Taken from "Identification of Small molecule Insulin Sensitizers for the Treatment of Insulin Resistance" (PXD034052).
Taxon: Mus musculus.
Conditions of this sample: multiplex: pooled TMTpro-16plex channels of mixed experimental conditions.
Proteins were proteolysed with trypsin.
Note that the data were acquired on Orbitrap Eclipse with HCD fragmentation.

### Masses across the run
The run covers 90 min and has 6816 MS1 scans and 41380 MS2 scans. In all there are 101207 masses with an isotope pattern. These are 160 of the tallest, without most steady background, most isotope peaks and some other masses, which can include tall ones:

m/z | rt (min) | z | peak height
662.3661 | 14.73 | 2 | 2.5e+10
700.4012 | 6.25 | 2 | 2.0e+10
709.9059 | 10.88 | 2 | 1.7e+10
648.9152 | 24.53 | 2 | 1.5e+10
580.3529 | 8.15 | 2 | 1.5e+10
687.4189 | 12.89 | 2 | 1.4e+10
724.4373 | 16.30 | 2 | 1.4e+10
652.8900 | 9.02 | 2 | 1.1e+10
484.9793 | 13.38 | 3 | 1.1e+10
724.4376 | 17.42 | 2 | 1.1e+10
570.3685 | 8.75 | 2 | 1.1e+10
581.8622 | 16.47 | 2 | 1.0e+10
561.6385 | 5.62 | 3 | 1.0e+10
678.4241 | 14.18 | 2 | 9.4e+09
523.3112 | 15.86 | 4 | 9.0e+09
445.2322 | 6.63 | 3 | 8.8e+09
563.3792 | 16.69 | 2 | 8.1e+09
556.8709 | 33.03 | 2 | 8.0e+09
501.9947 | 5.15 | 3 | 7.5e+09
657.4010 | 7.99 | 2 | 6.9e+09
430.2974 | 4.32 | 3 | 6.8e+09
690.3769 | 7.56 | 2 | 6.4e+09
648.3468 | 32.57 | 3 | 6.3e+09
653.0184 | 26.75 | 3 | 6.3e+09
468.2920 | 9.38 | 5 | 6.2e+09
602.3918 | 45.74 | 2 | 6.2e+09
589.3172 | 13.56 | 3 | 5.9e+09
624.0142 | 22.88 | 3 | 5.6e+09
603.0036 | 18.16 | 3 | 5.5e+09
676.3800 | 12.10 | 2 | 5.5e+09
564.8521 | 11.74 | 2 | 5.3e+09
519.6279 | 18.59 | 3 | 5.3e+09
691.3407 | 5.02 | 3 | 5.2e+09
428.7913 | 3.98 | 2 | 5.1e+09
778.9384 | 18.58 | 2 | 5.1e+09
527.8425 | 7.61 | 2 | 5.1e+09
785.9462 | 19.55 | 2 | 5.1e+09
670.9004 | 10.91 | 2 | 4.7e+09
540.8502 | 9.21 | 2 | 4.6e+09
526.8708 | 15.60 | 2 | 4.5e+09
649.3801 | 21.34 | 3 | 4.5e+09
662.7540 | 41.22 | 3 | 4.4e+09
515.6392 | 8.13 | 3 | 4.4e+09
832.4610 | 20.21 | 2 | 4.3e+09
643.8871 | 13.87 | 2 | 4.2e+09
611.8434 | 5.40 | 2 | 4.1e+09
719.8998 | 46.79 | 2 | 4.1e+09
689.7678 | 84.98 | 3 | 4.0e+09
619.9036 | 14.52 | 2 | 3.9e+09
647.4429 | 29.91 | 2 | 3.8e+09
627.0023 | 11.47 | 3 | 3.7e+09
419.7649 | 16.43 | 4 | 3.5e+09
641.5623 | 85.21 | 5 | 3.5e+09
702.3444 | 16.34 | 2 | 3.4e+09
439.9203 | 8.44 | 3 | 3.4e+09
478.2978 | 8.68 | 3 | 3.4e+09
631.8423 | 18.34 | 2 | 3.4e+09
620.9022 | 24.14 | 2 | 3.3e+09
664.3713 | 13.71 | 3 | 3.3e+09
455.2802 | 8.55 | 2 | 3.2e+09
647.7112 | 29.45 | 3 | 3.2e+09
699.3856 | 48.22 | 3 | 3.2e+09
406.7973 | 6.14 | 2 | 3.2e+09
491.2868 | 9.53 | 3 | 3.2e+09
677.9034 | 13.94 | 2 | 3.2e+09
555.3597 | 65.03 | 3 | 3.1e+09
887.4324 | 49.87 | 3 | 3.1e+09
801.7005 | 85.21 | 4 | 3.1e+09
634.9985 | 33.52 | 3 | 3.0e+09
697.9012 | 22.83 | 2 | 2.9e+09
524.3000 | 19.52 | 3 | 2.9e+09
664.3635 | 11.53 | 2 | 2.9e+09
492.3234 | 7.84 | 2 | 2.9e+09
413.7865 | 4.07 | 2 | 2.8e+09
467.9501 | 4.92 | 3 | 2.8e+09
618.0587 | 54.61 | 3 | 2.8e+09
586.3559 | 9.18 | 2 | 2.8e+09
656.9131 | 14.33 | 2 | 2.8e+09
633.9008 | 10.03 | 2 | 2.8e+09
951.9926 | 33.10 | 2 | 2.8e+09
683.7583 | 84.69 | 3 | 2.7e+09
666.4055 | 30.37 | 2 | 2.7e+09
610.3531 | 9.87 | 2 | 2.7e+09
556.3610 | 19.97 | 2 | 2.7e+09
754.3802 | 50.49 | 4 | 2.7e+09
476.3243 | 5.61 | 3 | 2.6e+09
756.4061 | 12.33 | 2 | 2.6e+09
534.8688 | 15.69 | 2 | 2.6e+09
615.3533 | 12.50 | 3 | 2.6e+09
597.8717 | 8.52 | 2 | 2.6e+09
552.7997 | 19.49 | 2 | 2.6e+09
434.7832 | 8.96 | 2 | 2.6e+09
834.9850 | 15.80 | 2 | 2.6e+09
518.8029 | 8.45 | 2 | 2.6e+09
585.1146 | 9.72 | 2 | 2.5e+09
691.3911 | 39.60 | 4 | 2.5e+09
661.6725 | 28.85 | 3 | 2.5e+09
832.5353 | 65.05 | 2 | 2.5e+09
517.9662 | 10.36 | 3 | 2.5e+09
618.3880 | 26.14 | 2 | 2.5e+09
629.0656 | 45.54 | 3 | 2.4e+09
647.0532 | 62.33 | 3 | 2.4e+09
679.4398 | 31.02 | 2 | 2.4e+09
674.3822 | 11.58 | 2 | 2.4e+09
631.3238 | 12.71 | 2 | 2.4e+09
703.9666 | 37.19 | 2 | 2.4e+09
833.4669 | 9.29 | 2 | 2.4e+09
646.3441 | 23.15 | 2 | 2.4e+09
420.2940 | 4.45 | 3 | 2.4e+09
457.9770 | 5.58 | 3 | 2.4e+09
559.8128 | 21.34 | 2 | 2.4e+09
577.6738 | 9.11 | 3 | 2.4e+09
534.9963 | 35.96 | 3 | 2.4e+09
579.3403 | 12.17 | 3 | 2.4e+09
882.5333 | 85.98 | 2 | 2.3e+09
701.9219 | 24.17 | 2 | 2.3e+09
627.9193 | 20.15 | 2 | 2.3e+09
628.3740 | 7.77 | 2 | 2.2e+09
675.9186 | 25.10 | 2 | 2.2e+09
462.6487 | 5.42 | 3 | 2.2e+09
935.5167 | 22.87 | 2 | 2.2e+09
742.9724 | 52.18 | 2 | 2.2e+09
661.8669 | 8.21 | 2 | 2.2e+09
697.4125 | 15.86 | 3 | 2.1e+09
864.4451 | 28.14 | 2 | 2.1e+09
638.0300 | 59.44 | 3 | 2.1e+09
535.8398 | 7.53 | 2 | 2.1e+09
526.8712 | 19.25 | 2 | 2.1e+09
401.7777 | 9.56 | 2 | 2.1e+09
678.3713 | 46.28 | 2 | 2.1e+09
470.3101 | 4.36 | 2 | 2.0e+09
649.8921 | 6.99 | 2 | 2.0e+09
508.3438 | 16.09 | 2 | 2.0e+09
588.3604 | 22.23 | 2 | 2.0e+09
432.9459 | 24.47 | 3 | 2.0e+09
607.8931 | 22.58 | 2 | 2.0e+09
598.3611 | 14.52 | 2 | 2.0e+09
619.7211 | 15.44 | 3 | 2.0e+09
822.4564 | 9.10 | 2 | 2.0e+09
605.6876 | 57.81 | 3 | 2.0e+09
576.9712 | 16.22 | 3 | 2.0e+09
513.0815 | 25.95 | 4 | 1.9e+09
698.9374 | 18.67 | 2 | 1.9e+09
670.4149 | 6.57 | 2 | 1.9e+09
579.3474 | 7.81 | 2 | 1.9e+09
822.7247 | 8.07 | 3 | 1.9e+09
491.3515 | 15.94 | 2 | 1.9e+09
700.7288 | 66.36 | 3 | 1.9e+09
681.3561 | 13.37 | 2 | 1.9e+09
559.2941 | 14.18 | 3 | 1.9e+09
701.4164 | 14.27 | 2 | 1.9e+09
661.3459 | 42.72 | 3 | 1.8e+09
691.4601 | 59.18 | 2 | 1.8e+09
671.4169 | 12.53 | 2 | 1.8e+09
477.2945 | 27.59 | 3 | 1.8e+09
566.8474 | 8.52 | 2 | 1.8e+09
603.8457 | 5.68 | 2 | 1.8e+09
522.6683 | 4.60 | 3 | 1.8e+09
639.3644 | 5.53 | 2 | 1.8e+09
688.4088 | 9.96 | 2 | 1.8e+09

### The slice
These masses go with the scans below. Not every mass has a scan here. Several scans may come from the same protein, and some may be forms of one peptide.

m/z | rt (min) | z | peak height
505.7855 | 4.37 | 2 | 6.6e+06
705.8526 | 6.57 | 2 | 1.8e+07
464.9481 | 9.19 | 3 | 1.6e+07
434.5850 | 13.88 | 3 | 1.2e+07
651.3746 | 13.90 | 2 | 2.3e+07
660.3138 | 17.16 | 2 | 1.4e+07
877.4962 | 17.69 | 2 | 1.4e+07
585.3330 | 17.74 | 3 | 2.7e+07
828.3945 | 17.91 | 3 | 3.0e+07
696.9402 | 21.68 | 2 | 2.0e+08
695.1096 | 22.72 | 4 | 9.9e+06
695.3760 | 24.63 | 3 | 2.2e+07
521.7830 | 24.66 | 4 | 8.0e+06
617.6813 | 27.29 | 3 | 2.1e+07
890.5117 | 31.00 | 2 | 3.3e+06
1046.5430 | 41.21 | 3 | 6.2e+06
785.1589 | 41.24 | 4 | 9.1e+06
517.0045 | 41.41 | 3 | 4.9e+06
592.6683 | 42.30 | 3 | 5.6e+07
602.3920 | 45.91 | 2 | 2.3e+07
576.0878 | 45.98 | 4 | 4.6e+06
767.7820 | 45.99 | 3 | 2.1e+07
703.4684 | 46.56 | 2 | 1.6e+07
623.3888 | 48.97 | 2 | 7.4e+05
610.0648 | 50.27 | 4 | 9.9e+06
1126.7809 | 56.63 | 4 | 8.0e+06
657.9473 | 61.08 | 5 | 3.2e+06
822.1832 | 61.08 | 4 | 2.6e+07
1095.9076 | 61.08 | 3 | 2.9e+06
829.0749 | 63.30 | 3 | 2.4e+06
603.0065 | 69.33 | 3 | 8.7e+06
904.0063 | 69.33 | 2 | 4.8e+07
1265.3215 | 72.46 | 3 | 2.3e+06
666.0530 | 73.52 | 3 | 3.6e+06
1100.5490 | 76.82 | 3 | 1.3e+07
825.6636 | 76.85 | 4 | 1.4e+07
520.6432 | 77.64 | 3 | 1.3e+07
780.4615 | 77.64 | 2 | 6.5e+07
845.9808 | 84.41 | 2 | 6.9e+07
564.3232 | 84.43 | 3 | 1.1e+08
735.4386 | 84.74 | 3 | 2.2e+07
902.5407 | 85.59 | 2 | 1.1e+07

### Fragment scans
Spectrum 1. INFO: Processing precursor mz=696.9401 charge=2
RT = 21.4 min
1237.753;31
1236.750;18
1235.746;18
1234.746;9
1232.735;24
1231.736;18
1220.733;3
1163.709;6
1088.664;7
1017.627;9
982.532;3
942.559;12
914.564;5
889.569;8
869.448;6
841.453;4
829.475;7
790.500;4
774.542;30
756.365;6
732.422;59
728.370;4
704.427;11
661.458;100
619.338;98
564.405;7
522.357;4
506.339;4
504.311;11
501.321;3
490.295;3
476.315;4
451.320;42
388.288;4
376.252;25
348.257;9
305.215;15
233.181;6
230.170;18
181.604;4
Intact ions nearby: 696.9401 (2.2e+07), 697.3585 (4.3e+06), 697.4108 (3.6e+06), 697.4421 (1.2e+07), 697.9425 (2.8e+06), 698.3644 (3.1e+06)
Candidates:
#1 (tmtpro)-AQDLPLK(tmtpro): 90%
Peak annotations: 305.215 = tag ion; 348.257 = a1; 376.252 = b1; 451.320 = y1; 476.315 = a2; 504.311 = b2; 564.405 = y2; 619.338 = b3; 661.458 = y3; 704.427 = a4; 732.422 = b4; 774.542 = y4; 829.475 = b5; 889.569 = y5; 914.564 = a6; 942.559 = b6; 1017.627 = y6

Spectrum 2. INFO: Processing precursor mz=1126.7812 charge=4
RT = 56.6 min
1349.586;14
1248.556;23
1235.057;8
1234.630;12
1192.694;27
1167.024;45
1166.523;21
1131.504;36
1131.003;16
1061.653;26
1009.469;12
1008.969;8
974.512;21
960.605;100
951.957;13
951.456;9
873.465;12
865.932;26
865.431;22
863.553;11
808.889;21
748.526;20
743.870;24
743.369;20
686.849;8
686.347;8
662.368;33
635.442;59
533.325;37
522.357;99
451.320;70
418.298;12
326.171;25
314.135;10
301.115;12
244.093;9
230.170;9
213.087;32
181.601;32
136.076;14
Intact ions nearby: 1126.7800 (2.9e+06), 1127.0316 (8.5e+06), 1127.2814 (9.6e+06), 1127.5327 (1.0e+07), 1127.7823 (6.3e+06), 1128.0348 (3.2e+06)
Candidates:
#1 (tmtpro)-IDEPNTPYHNMIGDDEDAYSDSEGNEVMTPDILAK(tmtpro): 99%
Peak annotations: 136.076 = imm Y; 213.087 = internal-PD; 244.093 = internal-NE; 301.115 = internal-EGN; 314.135 = internal-TPD; 326.171 = internal-PDI; 418.298 = b1; 451.320 = y1; 522.357 = y2; 533.325 = b2; 635.442 = y3; 662.368 = b3; 686.347 = b9(2+); 686.849 = b9(2+)+i; 743.369 = b10(2+); 743.870 = b10(2+)+i; 748.526 = y4; 808.889 = b11(2+); 863.553 = y5; 865.431 = b12(2+); 865.932 = b12(2+)+i; 873.465 = b5; 951.456 = b14(2+); 951.957 = b14(2+)+i; 960.605 = y6; 974.512 = b6; 1008.969 = b15(2+); 1009.469 = b15(2+)+i; 1061.653 = y7; 1131.003 = b17(2+); 1131.504 = b17(2+)+i; 1166.523 = b18(2+); 1167.024 = b18(2+)+i; 1192.694 = y8; 1234.630 = b8

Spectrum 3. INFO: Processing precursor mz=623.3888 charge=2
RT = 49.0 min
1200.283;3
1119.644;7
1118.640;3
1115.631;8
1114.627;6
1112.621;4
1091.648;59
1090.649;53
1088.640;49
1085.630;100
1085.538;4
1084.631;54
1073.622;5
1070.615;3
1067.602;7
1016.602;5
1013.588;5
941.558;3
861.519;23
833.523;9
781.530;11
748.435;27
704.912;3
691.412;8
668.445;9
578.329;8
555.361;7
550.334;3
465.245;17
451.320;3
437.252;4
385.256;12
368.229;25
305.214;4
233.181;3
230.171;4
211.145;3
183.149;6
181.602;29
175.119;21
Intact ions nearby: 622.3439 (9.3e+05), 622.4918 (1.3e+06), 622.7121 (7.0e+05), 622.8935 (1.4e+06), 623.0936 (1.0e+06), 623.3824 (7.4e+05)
Candidates:
#1 (tmtpro)-C(cam)LLGLPLR: 99%
Peak annotations: 175.119 = y1; 305.214 = tag ion; 368.229 = y3-NH3; 385.256 = y3; 437.252 = a1; 465.245 = b1; 550.334 = a2; 555.361 = y5; 578.329 = b2; 668.445 = y6; 691.412 = b3; 748.435 = b4; 781.530 = y7; 833.523 = a5; 861.519 = b5

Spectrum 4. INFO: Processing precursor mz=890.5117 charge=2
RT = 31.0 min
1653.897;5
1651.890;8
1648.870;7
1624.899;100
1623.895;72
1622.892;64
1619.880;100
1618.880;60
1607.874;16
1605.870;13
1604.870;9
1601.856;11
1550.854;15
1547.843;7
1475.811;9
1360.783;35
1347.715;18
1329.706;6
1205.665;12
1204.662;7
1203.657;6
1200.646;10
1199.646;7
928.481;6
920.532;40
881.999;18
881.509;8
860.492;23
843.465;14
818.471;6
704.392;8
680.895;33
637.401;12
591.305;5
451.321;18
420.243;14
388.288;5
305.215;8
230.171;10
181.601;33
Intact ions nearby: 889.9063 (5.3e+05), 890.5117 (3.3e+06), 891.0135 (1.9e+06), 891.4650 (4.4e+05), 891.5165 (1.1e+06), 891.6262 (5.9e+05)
Candidates:
#1 (tmtpro)-DGNLRPWWK(tmtpro): 99%
Peak annotations: 305.215 = tag ion; 420.243 = b1; 451.321 = y1; 591.305 = b3; 637.401 = y2; 680.895 = y8(2+); 704.392 = b4; 843.465 = b5-NH3; 860.492 = b5; 881.509 = precursor-H2O(2+); 881.999 = precursor-NH3(2+); 920.532 = y4; 1329.706 = b8; 1360.783 = y8

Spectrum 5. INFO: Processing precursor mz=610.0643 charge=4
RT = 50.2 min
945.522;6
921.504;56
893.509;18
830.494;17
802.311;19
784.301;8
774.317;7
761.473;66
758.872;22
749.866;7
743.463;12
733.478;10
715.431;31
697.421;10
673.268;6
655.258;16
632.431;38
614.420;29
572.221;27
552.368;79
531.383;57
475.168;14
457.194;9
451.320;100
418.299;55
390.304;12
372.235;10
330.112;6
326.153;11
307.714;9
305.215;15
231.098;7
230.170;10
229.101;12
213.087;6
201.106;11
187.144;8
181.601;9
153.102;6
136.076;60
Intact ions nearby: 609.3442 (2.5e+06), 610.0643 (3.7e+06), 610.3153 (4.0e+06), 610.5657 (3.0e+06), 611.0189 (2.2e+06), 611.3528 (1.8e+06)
Candidates:
#1 (tmtpro)-LLTEC(cam)PPMMDTEYTK(tmtpro): 99%
Peak annotations: 136.076 = imm Y; 201.106 = internal-PM-CO; 213.087 = internal-TE-H2O; 229.101 = internal-PM; 231.098 = internal-TE; 305.215 = tag ion; 326.153 = internal-PPM; 390.304 = a1; 418.299 = b1; 451.320 = y1; 457.194 = internal-PPMM; 475.168 = internal-PMMD; 531.383 = b2; 552.368 = y2; 572.221 = internal-PPMMD; 614.420 = b3-H2O; 632.431 = b3; 673.268 = internal-PPMMDT; 697.421 = y3-H2O; 715.431 = y3; 733.478 = a4; 743.463 = b4-H2O; 749.866 = y10-H2O(2+); 758.872 = y10(2+); 761.473 = b4; 893.509 = a5; 921.504 = b5; 945.522 = y5

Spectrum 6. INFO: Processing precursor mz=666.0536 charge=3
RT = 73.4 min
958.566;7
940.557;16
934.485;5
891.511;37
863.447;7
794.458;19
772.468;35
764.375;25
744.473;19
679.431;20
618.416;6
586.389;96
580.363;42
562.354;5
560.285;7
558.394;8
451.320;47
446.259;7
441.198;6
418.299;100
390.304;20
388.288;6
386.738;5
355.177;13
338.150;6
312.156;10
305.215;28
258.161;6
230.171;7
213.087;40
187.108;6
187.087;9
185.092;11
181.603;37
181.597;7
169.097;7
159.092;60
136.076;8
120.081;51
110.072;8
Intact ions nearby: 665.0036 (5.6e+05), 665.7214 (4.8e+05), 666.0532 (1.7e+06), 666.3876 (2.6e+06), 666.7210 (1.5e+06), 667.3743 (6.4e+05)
Candidates:
#1 (tmtpro)-LPAWVSFPDVEK(tmtpro): 99%
Peak annotations: 120.081 = imm F; 159.092 = imm W; 169.097 = internal-PA; 185.092 = internal-PD-CO; 187.108 = internal-VS; 213.087 = internal-PD; 305.215 = tag ion; 312.156 = internal-PDV; 355.177 = internal-PAW; 390.304 = a1; 418.299 = b1; 441.198 = internal-PDVE; 446.259 = y5(2+); 451.320 = y1; 558.394 = a3; 562.354 = y2-H2O; 580.363 = y2; 586.389 = b3; 679.431 = y3; 744.473 = a4; 772.468 = b4; 794.458 = y4; 891.511 = y5; 940.557 = b6-H2O; 958.566 = b6

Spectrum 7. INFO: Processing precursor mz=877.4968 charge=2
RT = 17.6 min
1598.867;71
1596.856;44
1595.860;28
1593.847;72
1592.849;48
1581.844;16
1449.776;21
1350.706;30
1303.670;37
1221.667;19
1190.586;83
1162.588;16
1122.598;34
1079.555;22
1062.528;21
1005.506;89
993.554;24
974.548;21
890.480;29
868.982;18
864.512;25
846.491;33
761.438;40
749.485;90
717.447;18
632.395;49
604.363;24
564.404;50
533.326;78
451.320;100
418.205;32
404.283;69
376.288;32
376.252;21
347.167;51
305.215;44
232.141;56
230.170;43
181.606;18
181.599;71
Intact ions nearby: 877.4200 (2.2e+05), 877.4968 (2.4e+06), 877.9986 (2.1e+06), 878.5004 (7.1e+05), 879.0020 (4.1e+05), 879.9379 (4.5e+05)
Candidates:
#1 (tmtpro)-VEVEEDGQLK(tmtpro): 99%
Peak annotations: 305.215 = tag ion; 376.288 = a1; 404.283 = b1; 451.320 = y1; 533.326 = b2; 564.404 = y2; 632.395 = b3; 749.485 = y4; 761.438 = b4; 864.512 = y5; 868.982 = precursor-NH3(2+); 890.480 = b5; 993.554 = y6; 1005.506 = b6; 1062.528 = b7; 1122.598 = y7; 1162.588 = a8; 1190.586 = b8; 1221.667 = y8; 1303.670 = b9; 1350.706 = y9

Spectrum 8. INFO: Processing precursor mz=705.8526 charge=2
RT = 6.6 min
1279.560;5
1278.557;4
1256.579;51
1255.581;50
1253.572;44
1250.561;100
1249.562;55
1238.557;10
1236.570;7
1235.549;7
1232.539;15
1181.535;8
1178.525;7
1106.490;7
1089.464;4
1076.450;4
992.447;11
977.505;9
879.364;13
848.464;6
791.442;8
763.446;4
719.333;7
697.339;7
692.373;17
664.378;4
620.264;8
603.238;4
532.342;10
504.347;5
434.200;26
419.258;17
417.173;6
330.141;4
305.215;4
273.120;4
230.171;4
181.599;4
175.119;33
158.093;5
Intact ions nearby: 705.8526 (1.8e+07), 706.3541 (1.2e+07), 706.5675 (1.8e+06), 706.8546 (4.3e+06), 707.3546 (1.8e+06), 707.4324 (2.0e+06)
Candidates:
#1 (tmtpro)-NIC(cam)VGESGDR: 99%
Peak annotations: 158.093 = y1-NH3; 175.119 = y1; 273.120 = y2-NH3; 305.215 = tag ion; 330.141 = y3-NH3; 417.173 = y4-NH3; 419.258 = b1; 434.200 = y4; 504.347 = a2; 532.342 = b2; 603.238 = y6-NH3; 620.264 = y6; 664.378 = a3; 692.373 = b3; 697.339 = precursor-NH3(2+); 719.333 = y7; 763.446 = a4; 791.442 = b4; 848.464 = b5; 879.364 = y8; 977.505 = b6; 992.447 = y9

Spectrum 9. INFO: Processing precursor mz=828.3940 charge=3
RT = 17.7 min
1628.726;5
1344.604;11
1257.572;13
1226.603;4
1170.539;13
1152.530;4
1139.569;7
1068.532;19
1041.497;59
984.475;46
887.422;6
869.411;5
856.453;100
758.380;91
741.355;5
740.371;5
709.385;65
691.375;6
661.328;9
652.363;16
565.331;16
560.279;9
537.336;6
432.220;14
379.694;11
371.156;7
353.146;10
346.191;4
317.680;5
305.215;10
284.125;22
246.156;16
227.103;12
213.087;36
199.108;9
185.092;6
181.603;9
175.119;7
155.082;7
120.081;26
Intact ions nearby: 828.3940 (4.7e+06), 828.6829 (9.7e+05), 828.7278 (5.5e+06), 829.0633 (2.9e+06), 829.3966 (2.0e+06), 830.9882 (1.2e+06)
Candidates:
#1 (tmtpro)-PYSGFPDASSEGPEPTQGEAR: 99%
Peak annotations: 120.081 = imm F; 155.082 = internal-GP; 175.119 = y1; 185.092 = internal-PD-CO; 199.108 = internal-PT; 213.087 = internal-PD; 227.103 = internal-PE; 246.156 = y2; 284.125 = internal-PDA; 305.215 = tag ion; 371.156 = internal-PDAS; 379.694 = y7(2+); 432.220 = y4; 537.336 = a2; 560.279 = y5; 565.331 = b2; 652.363 = b3; 661.328 = y6; 691.375 = b4-H2O; 709.385 = b4; 740.371 = y7-H2O; 741.355 = y7-NH3; 758.380 = y7; 856.453 = b5; 869.411 = y8-H2O; 887.422 = y8; 984.475 = y9; 1041.497 = y10; 1068.532 = b7; 1139.569 = b8; 1152.530 = y11-H2O; 1170.539 = y11; 1226.603 = b9; 1257.572 = y12; 1344.604 = y13

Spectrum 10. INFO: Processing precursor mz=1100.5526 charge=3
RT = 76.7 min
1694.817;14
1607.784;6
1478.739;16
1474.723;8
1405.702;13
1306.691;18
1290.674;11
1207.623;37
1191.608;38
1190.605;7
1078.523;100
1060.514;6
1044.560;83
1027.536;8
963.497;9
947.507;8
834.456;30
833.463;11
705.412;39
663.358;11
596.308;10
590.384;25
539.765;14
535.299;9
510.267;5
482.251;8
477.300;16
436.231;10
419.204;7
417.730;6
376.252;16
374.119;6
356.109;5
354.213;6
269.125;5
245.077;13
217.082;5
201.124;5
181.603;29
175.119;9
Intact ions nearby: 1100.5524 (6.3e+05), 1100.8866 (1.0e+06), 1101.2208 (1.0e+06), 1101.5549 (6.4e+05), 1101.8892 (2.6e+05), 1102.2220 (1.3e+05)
Candidates:
#1 (tmtpro)-ATLDEEDLVDSLSEGDVYPNGLQVNFR: 99%
Peak annotations: 175.119 = y1; 201.124 = internal-SL; 217.082 = internal-SE; 245.077 = internal-DE; 269.125 = internal-PNG; 356.109 = internal-DEE-H2O; 374.119 = internal-DEE; 376.252 = b1; 419.204 = y3-NH3; 436.231 = y3; 477.300 = b2; 510.267 = internal-PNGLQ; 535.299 = y4; 590.384 = b3; 663.358 = y5; 705.412 = b4; 833.463 = y7; 834.456 = b5; 947.507 = y8; 963.497 = b6; 1027.536 = y9-NH3; 1044.560 = y9; 1060.514 = b7-H2O; 1078.523 = b7; 1190.605 = y10-NH3; 1191.608 = b8; 1207.623 = y10; 1290.674 = b9; 1306.691 = y11; 1405.702 = b10; 1474.723 = b11-H2O; 1478.739 = y13; 1607.784 = y14; 1694.817 = y15

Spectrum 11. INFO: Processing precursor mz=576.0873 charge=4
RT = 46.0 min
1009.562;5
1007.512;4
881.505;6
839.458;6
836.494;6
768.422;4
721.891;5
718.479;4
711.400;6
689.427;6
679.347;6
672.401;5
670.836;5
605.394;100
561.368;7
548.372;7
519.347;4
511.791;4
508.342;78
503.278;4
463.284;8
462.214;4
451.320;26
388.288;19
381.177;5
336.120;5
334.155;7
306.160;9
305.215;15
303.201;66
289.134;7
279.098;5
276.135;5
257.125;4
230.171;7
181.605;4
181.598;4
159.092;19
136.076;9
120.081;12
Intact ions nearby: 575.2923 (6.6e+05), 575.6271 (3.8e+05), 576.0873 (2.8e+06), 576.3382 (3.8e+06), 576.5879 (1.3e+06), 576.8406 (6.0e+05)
Candidates:
#1 WFQQK(tmtpro)YDGIILPGK(tmtpro): 99%
Peak annotations: 120.081 = imm F; 136.076 = imm Y; 159.092 = imm W; 257.125 = internal-QQ; 276.135 = internal-FQ; 279.098 = internal-YD; 303.201 = y3(2+); 305.215 = tag ion; 306.160 = a2; 334.155 = b2; 336.120 = internal-YDG; 451.320 = y1; 462.214 = b3; 503.278 = b5-NH3(2+); 508.342 = y2; 511.791 = b5(2+); 561.368 = internal-QK(tmtpro); 605.394 = y3; 670.836 = b8-NH3(2+); 679.347 = b8(2+); 689.427 = internal-QQK(tmtpro); 711.400 = internal-K(tmtpro)YD; 718.479 = y4; 768.422 = internal-K(tmtpro)YDG; 836.494 = internal-FQQK(tmtpro); 839.458 = internal-QK(tmtpro)YD

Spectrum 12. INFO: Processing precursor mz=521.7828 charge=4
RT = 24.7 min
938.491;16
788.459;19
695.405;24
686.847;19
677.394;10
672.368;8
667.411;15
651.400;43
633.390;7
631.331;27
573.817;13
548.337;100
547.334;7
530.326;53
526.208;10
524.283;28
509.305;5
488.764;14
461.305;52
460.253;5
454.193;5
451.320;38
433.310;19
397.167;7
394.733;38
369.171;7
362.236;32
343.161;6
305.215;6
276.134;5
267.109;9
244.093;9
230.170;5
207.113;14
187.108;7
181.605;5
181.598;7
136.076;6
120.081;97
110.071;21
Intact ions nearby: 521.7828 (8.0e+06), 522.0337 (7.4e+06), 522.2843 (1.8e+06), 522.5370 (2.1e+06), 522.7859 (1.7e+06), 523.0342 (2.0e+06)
Candidates:
#1 (tmtpro)-GVSFQDVAGMHEAK(tmtpro): 99%
Peak annotations: 110.071 = imm H; 120.081 = imm F; 187.108 = internal-VS; 244.093 = internal-QD; 267.109 = internal-HE; 276.134 = internal-FQ; 305.215 = tag ion; 343.161 = internal-QDV; 362.236 = b1; 394.733 = y4(2+); 397.167 = internal-AGMH; 433.310 = a2; 451.320 = y1; 460.253 = y5(2+); 461.305 = b2; 488.764 = y6(2+); 524.283 = y7(2+); 530.326 = b3-H2O; 548.337 = b3; 573.817 = y8(2+); 631.331 = y9(2+); 633.390 = y3-H2O; 651.400 = y3; 667.411 = a4; 677.394 = b4-H2O; 686.847 = y10-NH3(2+); 695.405 = b4; 788.459 = y4; 938.491 = b6

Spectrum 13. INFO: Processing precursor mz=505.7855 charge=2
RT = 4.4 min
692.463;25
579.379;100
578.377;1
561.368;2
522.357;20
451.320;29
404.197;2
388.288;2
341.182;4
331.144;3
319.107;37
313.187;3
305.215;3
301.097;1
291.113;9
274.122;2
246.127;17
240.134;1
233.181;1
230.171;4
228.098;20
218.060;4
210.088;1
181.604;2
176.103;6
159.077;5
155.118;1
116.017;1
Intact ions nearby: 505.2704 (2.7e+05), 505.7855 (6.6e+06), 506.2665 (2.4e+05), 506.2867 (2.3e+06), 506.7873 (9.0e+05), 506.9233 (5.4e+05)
Candidates:
#1 TGC(cam)IGAK(tmtpro): 98%
Peak annotations: 159.077 = b2; 218.060 = internal-GC(cam); 246.127 = internal-C(cam)I-CO; 274.122 = internal-C(cam)I; 291.113 = a3; 301.097 = b3-H2O; 305.215 = tag ion; 319.107 = b3; 331.144 = internal-GC(cam)I; 451.320 = y1; 522.357 = y2; 561.368 = y3-H2O; 579.379 = y3; 692.463 = y4

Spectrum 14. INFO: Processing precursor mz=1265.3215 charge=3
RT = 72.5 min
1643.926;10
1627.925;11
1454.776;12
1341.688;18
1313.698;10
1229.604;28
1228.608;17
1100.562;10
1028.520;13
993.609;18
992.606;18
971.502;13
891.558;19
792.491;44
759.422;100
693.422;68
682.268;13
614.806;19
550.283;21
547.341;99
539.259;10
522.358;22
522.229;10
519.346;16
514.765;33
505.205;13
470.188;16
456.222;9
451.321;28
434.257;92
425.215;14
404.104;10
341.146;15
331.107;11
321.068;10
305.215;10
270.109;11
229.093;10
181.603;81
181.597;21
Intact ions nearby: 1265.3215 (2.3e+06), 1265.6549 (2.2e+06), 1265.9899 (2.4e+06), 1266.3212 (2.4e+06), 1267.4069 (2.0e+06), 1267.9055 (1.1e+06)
Candidates:
#1 (tmtpro)-EIPDPDGAELLC(cam)C(cam)TFQPVNNNLTVVGNAK(tmtpro): 99%
Peak annotations: 229.093 = internal-NN; 270.109 = internal-PDG; 305.215 = tag ion; 321.068 = internal-C(cam)C(cam); 341.146 = internal-PDGA; 425.215 = internal-PVNN; 434.257 = b1; 451.321 = y1; 456.222 = internal-NNNL; 470.188 = internal-PDGAE; 519.346 = a2; 522.358 = y2; 539.259 = internal-PVNNN; 547.341 = b2; 693.422 = y4; 759.422 = b4; 792.491 = y5; 891.558 = y6; 971.502 = b6; 992.606 = y7; 993.609 = y7+i; 1028.520 = b7; 1228.608 = b9; 1313.698 = a10; 1341.688 = b10; 1454.776 = b11

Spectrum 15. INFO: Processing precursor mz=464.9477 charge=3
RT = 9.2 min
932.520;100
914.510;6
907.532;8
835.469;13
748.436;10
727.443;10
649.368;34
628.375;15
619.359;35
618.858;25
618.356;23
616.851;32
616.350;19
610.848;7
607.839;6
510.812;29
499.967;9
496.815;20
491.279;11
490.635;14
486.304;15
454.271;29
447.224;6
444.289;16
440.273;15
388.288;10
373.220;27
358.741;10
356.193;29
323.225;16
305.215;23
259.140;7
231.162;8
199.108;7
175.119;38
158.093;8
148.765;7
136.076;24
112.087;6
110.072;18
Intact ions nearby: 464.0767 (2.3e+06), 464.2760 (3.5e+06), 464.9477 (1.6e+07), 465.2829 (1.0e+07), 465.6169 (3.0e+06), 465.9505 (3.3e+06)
Candidates:
#1 (tmtpro)-RPSVYLPTR: 99%
Peak annotations: 112.087 = imm R-NH3; 136.076 = imm Y; 158.093 = y1-NH3; 175.119 = y1; 199.108 = internal-PT; 231.162 = b1(2+); 259.140 = y2-NH3; 305.215 = tag ion; 356.193 = y3-NH3; 373.220 = y3; 447.224 = internal-PSVY; 454.271 = b5(2+); 486.304 = y4; 510.812 = b6(2+); 628.375 = b3-NH3; 649.368 = y5; 727.443 = b4-NH3; 748.436 = y6; 835.469 = y7; 907.532 = b5; 914.510 = y8-H2O; 932.520 = y8

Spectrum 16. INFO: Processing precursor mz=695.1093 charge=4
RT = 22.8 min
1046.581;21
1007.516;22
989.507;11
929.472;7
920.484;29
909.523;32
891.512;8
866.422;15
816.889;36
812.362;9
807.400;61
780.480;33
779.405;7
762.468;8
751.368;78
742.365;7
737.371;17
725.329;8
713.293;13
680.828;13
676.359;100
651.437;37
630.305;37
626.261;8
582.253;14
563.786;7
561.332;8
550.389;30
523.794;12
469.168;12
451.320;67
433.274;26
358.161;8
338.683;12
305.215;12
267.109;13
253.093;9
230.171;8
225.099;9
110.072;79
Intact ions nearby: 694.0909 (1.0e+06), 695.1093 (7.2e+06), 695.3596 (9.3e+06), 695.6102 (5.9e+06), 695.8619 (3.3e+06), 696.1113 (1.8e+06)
Candidates:
#1 (tmtpro)-QQDMISHDELMVHEETVK(tmtpro): 99%
Peak annotations: 110.072 = imm H; 225.099 = internal-SH; 253.093 = internal-HD; 267.109 = internal-HE; 305.215 = tag ion; 358.161 = internal-DEL; 433.274 = b1; 451.320 = y1; 469.168 = internal-SHDE; 523.794 = y6(2+); 550.389 = y2; 561.332 = b2; 563.786 = b7-H2O(2+); 630.305 = b8(2+); 651.437 = y3; 676.359 = b3; 742.365 = b10-H2O(2+); 751.368 = b10(2+); 762.468 = y4-H2O; 779.405 = a4; 780.480 = y4; 807.400 = b4; 816.889 = b11(2+); 866.422 = b12(2+); 891.512 = y5-H2O; 909.523 = y5; 920.484 = b5; 929.472 = y13(2+); 989.507 = b6-H2O; 1007.516 = b6; 1046.581 = y6

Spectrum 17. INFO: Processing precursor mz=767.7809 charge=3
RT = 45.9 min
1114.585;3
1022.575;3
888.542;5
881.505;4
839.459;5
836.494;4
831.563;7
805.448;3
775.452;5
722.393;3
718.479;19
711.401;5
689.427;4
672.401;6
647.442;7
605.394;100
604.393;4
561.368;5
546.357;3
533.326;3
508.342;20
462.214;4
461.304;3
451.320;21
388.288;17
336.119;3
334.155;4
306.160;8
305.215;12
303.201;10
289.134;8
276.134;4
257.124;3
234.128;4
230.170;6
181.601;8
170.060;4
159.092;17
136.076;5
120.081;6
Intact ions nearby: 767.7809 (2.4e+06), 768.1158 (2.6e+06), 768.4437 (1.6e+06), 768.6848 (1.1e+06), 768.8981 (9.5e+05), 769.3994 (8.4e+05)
The same neutral mass as scan 11, in a different charge state and at about the same time. Shared peaks include scan 11's b2, b3, y1, y2, y3, y3(2+) and y4.
Candidates:
#1 WFQQK(tmtpro)YDGIILPGK(tmtpro): 99%
Peak annotations: 120.081 = imm F; 136.076 = imm Y; 159.092 = imm W; 257.124 = internal-QQ; 276.134 = internal-FQ; 303.201 = y3(2+); 305.215 = tag ion; 306.160 = a2; 334.155 = b2; 336.119 = internal-YDG; 451.320 = y1; 462.214 = b3; 508.342 = y2; 561.368 = internal-QK(tmtpro); 605.394 = y3; 689.427 = internal-QQK(tmtpro); 711.401 = internal-K(tmtpro)YD; 718.479 = y4; 831.563 = y5; 836.494 = internal-FQQK(tmtpro); 839.459 = internal-QK(tmtpro)YD; 1022.575 = b5

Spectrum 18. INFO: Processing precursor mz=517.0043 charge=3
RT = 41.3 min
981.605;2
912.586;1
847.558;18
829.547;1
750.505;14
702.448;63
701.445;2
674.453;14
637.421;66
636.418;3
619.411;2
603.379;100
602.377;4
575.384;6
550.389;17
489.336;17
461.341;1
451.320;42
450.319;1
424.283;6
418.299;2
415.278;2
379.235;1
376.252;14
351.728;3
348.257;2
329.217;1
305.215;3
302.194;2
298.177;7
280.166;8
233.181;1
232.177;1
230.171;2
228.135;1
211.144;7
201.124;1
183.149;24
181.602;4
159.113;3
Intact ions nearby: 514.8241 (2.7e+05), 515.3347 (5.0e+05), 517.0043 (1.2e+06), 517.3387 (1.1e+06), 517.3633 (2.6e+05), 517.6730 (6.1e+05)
Candidates:
#1 (tmtpro)-ALNVPISVK(tmtpro): 99%
Peak annotations: 183.149 = internal-PI-CO; 201.124 = internal-IS; 211.144 = internal-PI; 228.135 = internal-LN; 280.166 = internal-PIS-H2O; 298.177 = internal-PIS; 305.215 = tag ion; 348.257 = a1; 376.252 = b1; 415.278 = y5-H2O(2+); 424.283 = y5(2+); 451.320 = y1; 461.341 = a2; 489.336 = b2; 550.389 = y2; 575.384 = a3; 603.379 = b3; 619.411 = y3-H2O; 637.421 = y3; 674.453 = a4; 702.448 = b4; 750.505 = y4; 829.547 = y5-H2O; 847.558 = y5; 912.586 = b6; 981.605 = b7-H2O

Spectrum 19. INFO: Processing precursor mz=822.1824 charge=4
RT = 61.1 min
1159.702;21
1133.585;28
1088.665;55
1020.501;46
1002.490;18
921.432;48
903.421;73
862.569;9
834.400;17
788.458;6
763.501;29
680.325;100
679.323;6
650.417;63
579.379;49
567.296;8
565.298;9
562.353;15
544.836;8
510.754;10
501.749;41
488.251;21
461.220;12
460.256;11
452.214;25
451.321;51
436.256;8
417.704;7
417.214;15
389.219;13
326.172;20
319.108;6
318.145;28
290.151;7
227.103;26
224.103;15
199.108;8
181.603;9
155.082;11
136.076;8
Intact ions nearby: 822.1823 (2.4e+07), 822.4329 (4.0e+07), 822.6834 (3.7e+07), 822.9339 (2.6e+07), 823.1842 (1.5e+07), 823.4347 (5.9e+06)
Candidates:
#1 (tmtpro)-MEDPGSVLSTAC(cam)GTPGYVAPEVLAQK(tmtpro): 99%
Peak annotations: 136.076 = imm Y; 155.082 = internal-PG; 199.108 = internal-TP; 227.103 = internal-PE; 318.145 = internal-PGY; 319.108 = internal-C(cam)GT; 326.172 = internal-PEV; 417.214 = internal-PGYV; 436.256 = b1; 451.321 = y1; 488.251 = internal-PGYVA; 544.836 = y7(2+); 562.353 = y2-NH3; 565.298 = b2; 579.379 = y2; 650.417 = y3; 680.325 = b3; 763.501 = y4; 788.458 = y12(2+); 834.400 = b5; 862.569 = y5; 903.421 = b6-H2O; 921.432 = b6; 1002.490 = b7-H2O; 1020.501 = b7; 1088.665 = y7; 1133.585 = b8; 1159.702 = y8

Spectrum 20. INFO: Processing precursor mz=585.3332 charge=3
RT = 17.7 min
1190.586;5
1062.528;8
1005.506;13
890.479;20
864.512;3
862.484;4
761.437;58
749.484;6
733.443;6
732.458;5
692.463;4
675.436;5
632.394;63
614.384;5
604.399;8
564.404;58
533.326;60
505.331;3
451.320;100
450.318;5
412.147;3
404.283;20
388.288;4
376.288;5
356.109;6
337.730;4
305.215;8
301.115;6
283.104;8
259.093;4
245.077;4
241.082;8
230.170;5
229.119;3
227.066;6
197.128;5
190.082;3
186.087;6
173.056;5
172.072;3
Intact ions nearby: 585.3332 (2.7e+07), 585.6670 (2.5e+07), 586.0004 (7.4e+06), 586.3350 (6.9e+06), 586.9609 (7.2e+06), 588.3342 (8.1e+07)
The same neutral mass as scan 7, in a different charge state and at about the same time. Recurring here: that scan's b5, b6, b7, b8, y1, y2, y4 and y5.
Candidates:
#1 (tmtpro)-VEVEEDGQLK(tmtpro): 99%
Peak annotations: 173.056 = internal-DG; 186.087 = internal-GQ; 227.066 = internal-ED-H2O; 229.119 = internal-EV; 241.082 = internal-EE-H2O; 245.077 = internal-ED; 259.093 = internal-EE; 301.115 = internal-DGQ; 305.215 = tag ion; 376.288 = a1; 404.283 = b1; 451.320 = y1; 505.331 = a2; 533.326 = b2; 564.404 = y2; 604.399 = a3; 614.384 = b3-H2O; 632.394 = b3; 675.436 = y3-NH3; 692.463 = y3; 732.458 = y4-NH3; 733.443 = a4; 749.484 = y4; 761.437 = b4; 862.484 = a5; 864.512 = y5; 890.479 = b5; 1005.506 = b6; 1062.528 = b7; 1190.586 = b8

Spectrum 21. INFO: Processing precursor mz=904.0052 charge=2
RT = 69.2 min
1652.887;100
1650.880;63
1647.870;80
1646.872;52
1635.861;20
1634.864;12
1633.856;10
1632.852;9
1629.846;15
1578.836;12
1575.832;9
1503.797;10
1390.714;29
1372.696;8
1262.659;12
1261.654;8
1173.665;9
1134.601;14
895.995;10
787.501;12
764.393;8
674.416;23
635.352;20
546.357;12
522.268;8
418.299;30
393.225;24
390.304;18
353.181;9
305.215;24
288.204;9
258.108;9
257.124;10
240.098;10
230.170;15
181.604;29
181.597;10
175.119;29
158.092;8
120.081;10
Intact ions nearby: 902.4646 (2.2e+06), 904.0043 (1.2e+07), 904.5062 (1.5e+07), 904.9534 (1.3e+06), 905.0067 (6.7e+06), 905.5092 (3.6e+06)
Candidates:
#1 (tmtpro)-LQQLQQELEAFR: 99%
Peak annotations: 120.081 = imm F; 158.092 = y1-NH3; 175.119 = y1; 305.215 = tag ion; 390.304 = a1; 393.225 = y3; 418.299 = b1; 522.268 = y4; 546.357 = b2; 635.352 = y5; 674.416 = b3; 764.393 = y6; 787.501 = b4; 1261.654 = y10; 1262.659 = y10+i; 1372.696 = y11-NH3

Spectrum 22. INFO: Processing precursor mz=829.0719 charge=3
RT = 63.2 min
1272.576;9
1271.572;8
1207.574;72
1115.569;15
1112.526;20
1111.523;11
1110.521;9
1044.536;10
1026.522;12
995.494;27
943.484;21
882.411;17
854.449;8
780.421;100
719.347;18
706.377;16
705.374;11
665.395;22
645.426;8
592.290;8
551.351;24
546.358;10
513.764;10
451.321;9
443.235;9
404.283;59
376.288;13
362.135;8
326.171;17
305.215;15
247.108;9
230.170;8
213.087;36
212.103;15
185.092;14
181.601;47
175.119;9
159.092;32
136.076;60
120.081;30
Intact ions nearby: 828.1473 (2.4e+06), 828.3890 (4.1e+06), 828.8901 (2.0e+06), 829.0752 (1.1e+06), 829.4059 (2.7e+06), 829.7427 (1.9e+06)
Candidates:
#1 (tmtpro)-VFNDYTAVPDLYFENAM(ox)R: 99%
Peak annotations: 120.081 = imm F; 136.076 = imm Y; 175.119 = y1; 185.092 = internal-PD-CO; 213.087 = internal-PD; 305.215 = tag ion; 326.171 = internal-PDL; 376.288 = a1; 404.283 = b1; 443.235 = y4-CH4SO; 551.351 = b2; 665.395 = b3; 719.347 = y6-CH4SO; 780.421 = b4; 882.411 = y7-CH4SO; 943.484 = b5; 995.494 = y8-CH4SO; 1026.522 = b6-H2O; 1044.536 = b6; 1110.521 = y9-CH4SO; 1111.523 = y9-CH4SO+i; 1115.569 = b7; 1207.574 = y10-CH4SO; 1271.572 = y10; 1272.576 = y10+i

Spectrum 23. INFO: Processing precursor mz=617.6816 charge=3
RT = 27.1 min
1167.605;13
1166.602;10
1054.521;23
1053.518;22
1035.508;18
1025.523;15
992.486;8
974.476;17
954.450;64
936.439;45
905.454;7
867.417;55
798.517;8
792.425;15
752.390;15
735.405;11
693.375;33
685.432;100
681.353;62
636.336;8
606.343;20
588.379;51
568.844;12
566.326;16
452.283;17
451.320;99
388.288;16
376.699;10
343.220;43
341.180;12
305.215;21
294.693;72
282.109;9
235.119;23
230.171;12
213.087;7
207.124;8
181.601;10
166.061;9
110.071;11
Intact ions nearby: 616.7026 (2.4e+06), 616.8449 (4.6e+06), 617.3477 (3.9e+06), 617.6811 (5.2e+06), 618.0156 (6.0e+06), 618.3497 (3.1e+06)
Candidates:
#1 (tmtpro)-FNDADSVLPHK(tmtpro): 99%
Peak annotations: 110.071 = imm H; 207.124 = internal-PH-CO; 235.119 = internal-PH; 294.693 = y2(2+); 305.215 = tag ion; 343.220 = y3(2+); 451.320 = y1; 452.283 = b1; 566.326 = b2; 588.379 = y2; 681.353 = b3; 685.432 = y3; 752.390 = b4; 798.517 = y4; 867.417 = b5; 936.439 = b6-H2O; 954.450 = b6; 1025.523 = a7; 1035.508 = b7-H2O; 1053.518 = b7; 1054.521 = b7+i; 1166.602 = b8; 1167.605 = b8+i

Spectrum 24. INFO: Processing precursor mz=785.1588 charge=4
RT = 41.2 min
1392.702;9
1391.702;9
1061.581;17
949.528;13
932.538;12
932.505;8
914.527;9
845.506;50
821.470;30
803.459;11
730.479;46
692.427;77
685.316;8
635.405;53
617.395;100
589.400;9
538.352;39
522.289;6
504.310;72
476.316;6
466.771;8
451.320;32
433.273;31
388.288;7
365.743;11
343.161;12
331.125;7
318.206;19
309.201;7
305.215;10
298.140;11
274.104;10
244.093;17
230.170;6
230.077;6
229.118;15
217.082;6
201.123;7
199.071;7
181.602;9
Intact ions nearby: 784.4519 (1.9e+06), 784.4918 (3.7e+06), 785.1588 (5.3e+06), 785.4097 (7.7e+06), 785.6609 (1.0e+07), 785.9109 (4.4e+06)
Candidates:
#1 (tmtpro)-QALLDSEGSADIDQVDNLQEGPSK(tmtpro): 99%
Peak annotations: 199.071 = internal-SE-H2O; 201.123 = internal-LD-CO; 217.082 = internal-SE; 229.118 = internal-LD; 230.077 = internal-DN; 244.093 = internal-DQ; 274.104 = internal-SEG; 305.215 = tag ion; 309.201 = y3-H2O(2+); 318.206 = y3(2+); 331.125 = internal-GSAD; 343.161 = internal-DQV; 433.273 = b1; 451.320 = y1; 476.316 = a2; 504.310 = b2; 538.352 = y2; 589.400 = a3; 617.395 = b3; 635.405 = y3; 692.427 = y4; 730.479 = b4; 803.459 = y5-H2O; 821.470 = y5; 845.506 = b5; 914.527 = b6-H2O; 932.505 = y6-NH3; 932.538 = b6; 949.528 = y6; 1061.581 = b7; 1391.702 = b11; 1392.702 = b11+i

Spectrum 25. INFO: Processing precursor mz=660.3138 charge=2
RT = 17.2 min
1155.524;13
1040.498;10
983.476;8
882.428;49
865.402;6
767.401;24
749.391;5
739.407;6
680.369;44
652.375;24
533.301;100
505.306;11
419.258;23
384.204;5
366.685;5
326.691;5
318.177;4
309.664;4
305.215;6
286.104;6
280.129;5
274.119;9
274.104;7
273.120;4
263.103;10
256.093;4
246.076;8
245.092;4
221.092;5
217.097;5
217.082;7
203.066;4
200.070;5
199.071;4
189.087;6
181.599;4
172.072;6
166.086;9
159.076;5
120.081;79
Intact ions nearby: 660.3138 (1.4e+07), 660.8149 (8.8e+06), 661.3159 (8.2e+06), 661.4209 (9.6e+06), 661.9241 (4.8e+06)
Candidates:
#1 (tmtpro)-NNFSDTGNF: 99%
Peak annotations: 120.081 = imm F; 159.076 = internal-TG; 166.086 = y1; 172.072 = internal-GN; 189.087 = internal-DT-CO; 199.071 = internal-DT-H2O; 203.066 = internal-SD; 217.082 = internal-DT; 256.093 = internal-DTG-H2O; 263.103 = y2-NH3; 273.120 = internal-TGN; 274.104 = internal-DTG; 280.129 = y2; 305.215 = tag ion; 419.258 = b1; 505.306 = a2; 533.301 = b2; 652.375 = a3; 680.369 = b3; 739.407 = a4; 749.391 = b4-H2O; 767.401 = b4; 865.402 = b5-NH3; 882.428 = b5; 983.476 = b6; 1040.498 = b7

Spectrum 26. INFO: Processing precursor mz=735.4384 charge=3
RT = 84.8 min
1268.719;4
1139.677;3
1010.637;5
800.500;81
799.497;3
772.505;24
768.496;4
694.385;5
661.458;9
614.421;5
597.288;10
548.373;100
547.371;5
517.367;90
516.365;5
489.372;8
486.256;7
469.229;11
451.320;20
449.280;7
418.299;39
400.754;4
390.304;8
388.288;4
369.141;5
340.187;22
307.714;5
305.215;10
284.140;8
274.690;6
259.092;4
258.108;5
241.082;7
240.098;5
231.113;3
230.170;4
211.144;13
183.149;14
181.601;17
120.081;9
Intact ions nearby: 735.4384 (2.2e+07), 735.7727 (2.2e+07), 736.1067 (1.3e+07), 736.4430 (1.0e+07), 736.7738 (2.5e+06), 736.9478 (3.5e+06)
Candidates:
#1 (tmtpro)-LVPWPLEEQFIPK(tmtpro): 99%
Peak annotations: 120.081 = imm F; 183.149 = internal-PL-CO; 211.144 = internal-PL; 240.098 = internal-EQ-H2O; 241.082 = internal-EE-H2O; 258.108 = internal-EQ; 259.092 = internal-EE; 274.690 = y2(2+); 284.140 = internal-PW; 305.215 = tag ion; 340.187 = internal-PLE; 390.304 = a1; 418.299 = b1; 451.320 = y1; 469.229 = internal-PLEE; 489.372 = a2; 517.367 = b2; 548.373 = y2; 597.288 = internal-PLEEQ; 614.421 = b3; 661.458 = y3; 772.505 = a4; 800.500 = b4; 1010.637 = b6; 1139.677 = b7; 1268.719 = b8

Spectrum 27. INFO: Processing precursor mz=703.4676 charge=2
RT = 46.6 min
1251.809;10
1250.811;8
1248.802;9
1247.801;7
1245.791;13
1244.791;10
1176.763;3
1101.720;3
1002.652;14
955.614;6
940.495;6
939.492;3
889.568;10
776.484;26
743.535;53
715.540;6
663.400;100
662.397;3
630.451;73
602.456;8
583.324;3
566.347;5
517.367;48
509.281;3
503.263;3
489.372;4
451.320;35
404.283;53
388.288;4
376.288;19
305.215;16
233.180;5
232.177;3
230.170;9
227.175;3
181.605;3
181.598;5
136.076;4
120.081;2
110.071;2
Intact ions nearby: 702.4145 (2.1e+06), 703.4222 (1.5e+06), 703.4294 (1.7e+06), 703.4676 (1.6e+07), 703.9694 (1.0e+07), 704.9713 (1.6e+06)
Candidates:
#1 (tmtpro)-VLLLPDK(tmtpro): 95%
Peak annotations: 227.175 = internal-LL; 305.215 = tag ion; 376.288 = a1; 404.283 = b1; 451.320 = y1; 489.372 = a2; 517.367 = b2; 566.347 = y2; 602.456 = a3; 630.451 = b3; 663.400 = y3; 715.540 = a4; 743.535 = b4; 776.484 = y4; 889.568 = y5; 955.614 = b6; 1002.652 = y6

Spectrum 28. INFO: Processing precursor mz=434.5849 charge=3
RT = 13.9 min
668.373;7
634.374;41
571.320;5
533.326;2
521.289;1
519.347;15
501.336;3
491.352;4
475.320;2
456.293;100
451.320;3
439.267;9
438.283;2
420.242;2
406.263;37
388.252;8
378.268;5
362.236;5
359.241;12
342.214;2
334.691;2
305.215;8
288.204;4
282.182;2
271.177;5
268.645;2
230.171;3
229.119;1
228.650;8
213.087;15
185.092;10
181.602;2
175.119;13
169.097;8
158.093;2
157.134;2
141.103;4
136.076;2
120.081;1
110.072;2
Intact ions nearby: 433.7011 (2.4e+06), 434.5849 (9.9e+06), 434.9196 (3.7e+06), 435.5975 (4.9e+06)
Candidates:
#1 (tmtpro)-TLDPDPAIR: 99%
Peak annotations: 141.103 = internal-PA-CO; 158.093 = y1-NH3; 169.097 = internal-PA; 175.119 = y1; 185.092 = internal-DP-CO; 213.087 = internal-DP; 228.650 = y4(2+); 229.119 = internal-LD; 271.177 = y2-NH3; 282.182 = internal-PAI; 288.204 = y2; 305.215 = tag ion; 334.691 = y6(2+); 342.214 = y3-NH3; 359.241 = y3; 378.268 = a1; 406.263 = b1; 438.283 = y4-H2O; 439.267 = y4-NH3; 456.293 = y4; 491.352 = a2; 501.336 = b2-H2O; 519.347 = b2; 571.320 = y5; 634.374 = b3; 668.373 = y6

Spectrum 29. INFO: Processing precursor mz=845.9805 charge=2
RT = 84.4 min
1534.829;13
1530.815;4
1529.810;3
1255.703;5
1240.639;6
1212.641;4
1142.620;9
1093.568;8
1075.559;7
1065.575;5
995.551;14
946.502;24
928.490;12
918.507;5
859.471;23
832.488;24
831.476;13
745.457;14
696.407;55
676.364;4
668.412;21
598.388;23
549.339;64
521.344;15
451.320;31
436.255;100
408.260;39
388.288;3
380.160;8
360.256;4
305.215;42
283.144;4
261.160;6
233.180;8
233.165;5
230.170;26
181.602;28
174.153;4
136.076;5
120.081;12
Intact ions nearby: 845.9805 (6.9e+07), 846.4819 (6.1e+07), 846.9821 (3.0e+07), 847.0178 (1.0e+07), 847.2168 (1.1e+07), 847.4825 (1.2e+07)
Candidates:
#1 (tmtpro)-MLFYSFFK(tmtpro): 99%
Peak annotations: 120.081 = imm F; 136.076 = imm Y; 233.165 = internal-LF-CO; 261.160 = internal-LF; 305.215 = tag ion; 408.260 = a1; 436.255 = b1; 451.320 = y1; 521.344 = a2; 549.339 = b2; 598.388 = y2; 668.412 = a3; 696.407 = b3; 745.457 = y3; 831.476 = a4; 832.488 = y4; 859.471 = b4; 918.507 = a5; 928.490 = b5-H2O; 946.502 = b5; 995.551 = y5; 1065.575 = a6; 1075.559 = b6-H2O; 1093.568 = b6; 1142.620 = y6; 1212.641 = a7; 1240.639 = b7; 1255.703 = y7

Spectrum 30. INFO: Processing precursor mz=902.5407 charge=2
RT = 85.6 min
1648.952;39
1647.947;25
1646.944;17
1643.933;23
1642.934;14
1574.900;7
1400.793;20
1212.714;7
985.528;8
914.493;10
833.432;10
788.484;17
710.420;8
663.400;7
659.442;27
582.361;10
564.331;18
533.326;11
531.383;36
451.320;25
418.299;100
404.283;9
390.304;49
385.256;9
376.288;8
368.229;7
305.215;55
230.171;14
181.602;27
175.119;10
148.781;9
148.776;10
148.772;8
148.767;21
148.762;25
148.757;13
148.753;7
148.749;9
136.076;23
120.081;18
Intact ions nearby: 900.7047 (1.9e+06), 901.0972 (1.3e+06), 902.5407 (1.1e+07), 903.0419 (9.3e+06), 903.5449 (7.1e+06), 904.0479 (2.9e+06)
Candidates:
#1 (tmtpro)-VSTALSC(cam)LLGLPLR: 90%
Peak annotations: 175.119 = y1; 305.215 = tag ion; 368.229 = y3-NH3; 376.288 = a1; 385.256 = y3; 404.283 = b1; 663.400 = b4; 1212.714 = y11; 1400.793 = y13

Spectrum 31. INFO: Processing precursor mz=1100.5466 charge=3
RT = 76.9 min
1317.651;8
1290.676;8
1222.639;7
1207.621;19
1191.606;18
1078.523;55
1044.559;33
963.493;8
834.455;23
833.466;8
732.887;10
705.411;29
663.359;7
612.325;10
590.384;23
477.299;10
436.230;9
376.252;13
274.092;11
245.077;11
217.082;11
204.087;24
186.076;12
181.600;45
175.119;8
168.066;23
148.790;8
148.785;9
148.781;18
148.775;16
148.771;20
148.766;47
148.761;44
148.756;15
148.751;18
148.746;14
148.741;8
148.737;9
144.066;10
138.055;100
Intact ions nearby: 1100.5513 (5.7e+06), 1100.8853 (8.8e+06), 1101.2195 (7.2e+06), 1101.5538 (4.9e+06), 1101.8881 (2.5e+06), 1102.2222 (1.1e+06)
The same precursor as scan 10 and at about the same time. Shared peaks include scan 10's b8, b9, y1, y3, y5, y7, y9 and y10.
Candidates:
#1 (tmtpro)-ATLDEEDLVDSLSEGDVYPNGLQVNFR: 99%
Peak annotations: 175.119 = y1; 376.252 = b1; 436.230 = y3; 477.299 = b2; 590.384 = b3; 663.359 = y5; 705.411 = b4; 833.466 = y7; 834.455 = b5; 963.493 = b6; 1044.559 = y9; 1078.523 = b7; 1191.606 = b8; 1207.621 = y10; 1290.676 = b9

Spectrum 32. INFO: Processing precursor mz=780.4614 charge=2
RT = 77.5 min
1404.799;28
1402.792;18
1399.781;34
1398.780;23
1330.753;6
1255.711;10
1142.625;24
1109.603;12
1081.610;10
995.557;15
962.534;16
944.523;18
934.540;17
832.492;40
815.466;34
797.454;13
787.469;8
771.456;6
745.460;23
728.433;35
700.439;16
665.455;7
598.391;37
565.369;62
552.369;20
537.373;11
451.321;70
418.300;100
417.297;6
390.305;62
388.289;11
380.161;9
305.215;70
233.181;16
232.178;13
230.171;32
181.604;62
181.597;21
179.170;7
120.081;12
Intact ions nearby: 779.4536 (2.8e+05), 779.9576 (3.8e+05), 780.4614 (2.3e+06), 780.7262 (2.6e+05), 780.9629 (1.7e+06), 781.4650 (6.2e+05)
Relative to scan 29, the neutral mass is about 131.04 Da lighter. The peaks in common include scan 29's y1, y2, y3, y4, y5 and y6. Shifted by that mass: scan 29's b2 to 418.300 (b1 here), b3 to 565.369 (b2 here), b4 to 728.433 (b3 here), b5 to 815.466 (b4 here), b6 to 962.534 (b5 here).
Candidates:
#1 (tmtpro)-LFYSFFK(tmtpro): 99%
Peak annotations: 120.081 = imm F; 305.215 = tag ion; 390.305 = a1; 418.300 = b1; 451.321 = y1; 537.373 = a2; 565.369 = b2; 598.391 = y2; 700.439 = a3; 728.433 = b3; 745.460 = y3; 771.456 = precursor-H2O(2+); 787.469 = a4; 797.454 = b4-H2O; 815.466 = b4; 832.492 = y4; 934.540 = a5; 944.523 = b5-H2O; 962.534 = b5; 995.557 = y5; 1081.610 = a6; 1109.603 = b6; 1142.625 = y6

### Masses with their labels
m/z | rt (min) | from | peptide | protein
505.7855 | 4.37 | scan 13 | TGC(cam)IGAK(tmtpro) | Rpl11
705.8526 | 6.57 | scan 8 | (tmtpro)-NIC(cam)VGESGDR | Rpl11
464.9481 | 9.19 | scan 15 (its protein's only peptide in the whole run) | (tmtpro)-RPSVYLPTR | Dda1 (rests on one peptide)
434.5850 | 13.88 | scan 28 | (tmtpro)-TLDPDPAIR | Cse1l
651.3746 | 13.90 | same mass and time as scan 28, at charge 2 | (tmtpro)-TLDPDPAIR | Cse1l
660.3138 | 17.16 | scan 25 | (tmtpro)-NNFSDTGNF | Rpl11
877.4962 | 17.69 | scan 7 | (tmtpro)-VEVEEDGQLK(tmtpro) | Dnajb2 (or a close relative)
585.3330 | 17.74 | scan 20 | (tmtpro)-VEVEEDGQLK(tmtpro) | Dnajb2 (or a close relative)
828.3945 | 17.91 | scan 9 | (tmtpro)-PYSGFPDASSEGPEPTQGEAR | Cavin1
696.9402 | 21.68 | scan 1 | (tmtpro)-AQDLPLK(tmtpro) | Esyt1
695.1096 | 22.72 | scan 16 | (tmtpro)-QQDMISHDELMVHEETVK(tmtpro) | Znf148
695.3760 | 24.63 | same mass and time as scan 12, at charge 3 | (tmtpro)-GVSFQDVAGMHEAK(tmtpro) | Spg7
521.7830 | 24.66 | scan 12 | (tmtpro)-GVSFQDVAGMHEAK(tmtpro) | Spg7
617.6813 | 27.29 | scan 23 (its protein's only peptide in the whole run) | (tmtpro)-FNDADSVLPHK(tmtpro) | Tdp1 (rests on one peptide)
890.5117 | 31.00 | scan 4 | (tmtpro)-DGNLRPWWK(tmtpro) | Ece1
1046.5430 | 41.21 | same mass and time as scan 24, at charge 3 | (tmtpro)-QALLDSEGSADIDQVDNLQEGPSK(tmtpro) | Znf148
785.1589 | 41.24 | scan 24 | (tmtpro)-QALLDSEGSADIDQVDNLQEGPSK(tmtpro) | Znf148
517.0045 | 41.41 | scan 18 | (tmtpro)-ALNVPISVK(tmtpro) | Znf148
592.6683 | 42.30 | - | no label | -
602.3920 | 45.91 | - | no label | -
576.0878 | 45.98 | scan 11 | WFQQK(tmtpro)YDGIILPGK(tmtpro) | Rpl11
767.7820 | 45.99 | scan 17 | WFQQK(tmtpro)YDGIILPGK(tmtpro) | Rpl11
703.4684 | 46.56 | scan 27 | (tmtpro)-VLLLPDK(tmtpro) | Esyt1 (or a close relative)
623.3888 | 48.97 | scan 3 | (tmtpro)-C(cam)LLGLPLR | RtcA
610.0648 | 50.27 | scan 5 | (tmtpro)-LLTEC(cam)PPMMDTEYTK(tmtpro) | Cse1l
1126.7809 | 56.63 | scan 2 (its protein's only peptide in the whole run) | (tmtpro)-IDEPNTPYHNMIGDDEDAYSDSEGNEVMTPDILAK(tmtpro) | Ppp1r2 (rests on one peptide)
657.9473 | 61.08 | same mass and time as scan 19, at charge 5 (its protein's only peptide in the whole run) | (tmtpro)-MEDPGSVLSTAC(cam)GTPGYVAPEVLAQK(tmtpro) | Camk1 (rests on one peptide)
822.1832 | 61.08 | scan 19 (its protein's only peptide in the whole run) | (tmtpro)-MEDPGSVLSTAC(cam)GTPGYVAPEVLAQK(tmtpro) | Camk1 (rests on one peptide)
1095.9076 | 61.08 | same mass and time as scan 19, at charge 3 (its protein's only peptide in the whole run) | (tmtpro)-MEDPGSVLSTAC(cam)GTPGYVAPEVLAQK(tmtpro) | Camk1 (rests on one peptide)
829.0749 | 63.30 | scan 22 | (tmtpro)-VFNDYTAVPDLYFENAM(ox)R | Ece1
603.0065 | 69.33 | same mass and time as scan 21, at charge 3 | (tmtpro)-LQQLQQELEAFR | Ptpn23
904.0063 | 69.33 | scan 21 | (tmtpro)-LQQLQQELEAFR | Ptpn23
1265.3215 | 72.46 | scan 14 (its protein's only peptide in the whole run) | (tmtpro)-EIPDPDGAELLC(cam)C(cam)TFQPVNNNLTVVGNAK(tmtpro) | Wdr13 (rests on one peptide)
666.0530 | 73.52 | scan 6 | (tmtpro)-LPAWVSFPDVEK(tmtpro) | Esyt1
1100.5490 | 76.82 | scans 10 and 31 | (tmtpro)-ATLDEEDLVDSLSEGDVYPNGLQVNFR | Ece1
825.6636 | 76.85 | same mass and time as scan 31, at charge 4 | (tmtpro)-ATLDEEDLVDSLSEGDVYPNGLQVNFR | Ece1
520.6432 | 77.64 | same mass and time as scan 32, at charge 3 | (tmtpro)-LFYSFFK(tmtpro) | Lsm2
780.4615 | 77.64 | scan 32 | (tmtpro)-LFYSFFK(tmtpro) | Lsm2
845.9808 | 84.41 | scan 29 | (tmtpro)-MLFYSFFK(tmtpro) | Lsm2
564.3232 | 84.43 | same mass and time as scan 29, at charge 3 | (tmtpro)-MLFYSFFK(tmtpro) | Lsm2
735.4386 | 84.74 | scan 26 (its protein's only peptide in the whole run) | (tmtpro)-LVPWPLEEQFIPK(tmtpro) | Wsb2 (rests on one peptide)
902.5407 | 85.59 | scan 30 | (tmtpro)-VSTALSC(cam)LLGLPLR | RtcA

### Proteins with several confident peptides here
- Scans 1, 6 and 27: 3 peptides of Extended synaptotagmin-1 (Esyt1, Q3U7R1). These scans cover residues 117-128, 477-483 and 1000-1006 of its 1092 residues. 1 of the peptides could also come from a close relative.
- Scans 3 and 30: 2 peptides of RNA 3'-terminal phosphate cyclase (RtcA, Q9D7H3). These scans cover residues 22-35 of its 366 residues.
- Scans 4, 10, 22 and 31: 3 peptides of Endothelin-converting enzyme 1 (Ece1, Q4PZA2). These scans cover residues 23-49, 518-535 and 622-630 of its 769 residues.
- Scans 5 and 28: 2 peptides of Exportin-2 (Cse1l, Q9ERK4). These scans cover residues 18-26 and 849-863 of its 971 residues.
- Scans 8, 11, 13, 17 and 25: 4 peptides of Large ribosomal subunit protein uL5 (Rpl11, Q9CXW4). These scans cover residues 23-32, 97-105, 148-154 and 165-178 of its 178 residues.
- Scans 16, 18 and 24: 3 peptides of Zinc finger protein 148 (Znf148, Q61624). These scans cover residues 71-88, 107-115 and 433-456 of its 794 residues.
- Scans 29 and 32: 2 peptides of U6 snRNA-associated Sm-like protein LSm2 (Lsm2, O35900). These scans cover residues 1-8 of its 95 residues.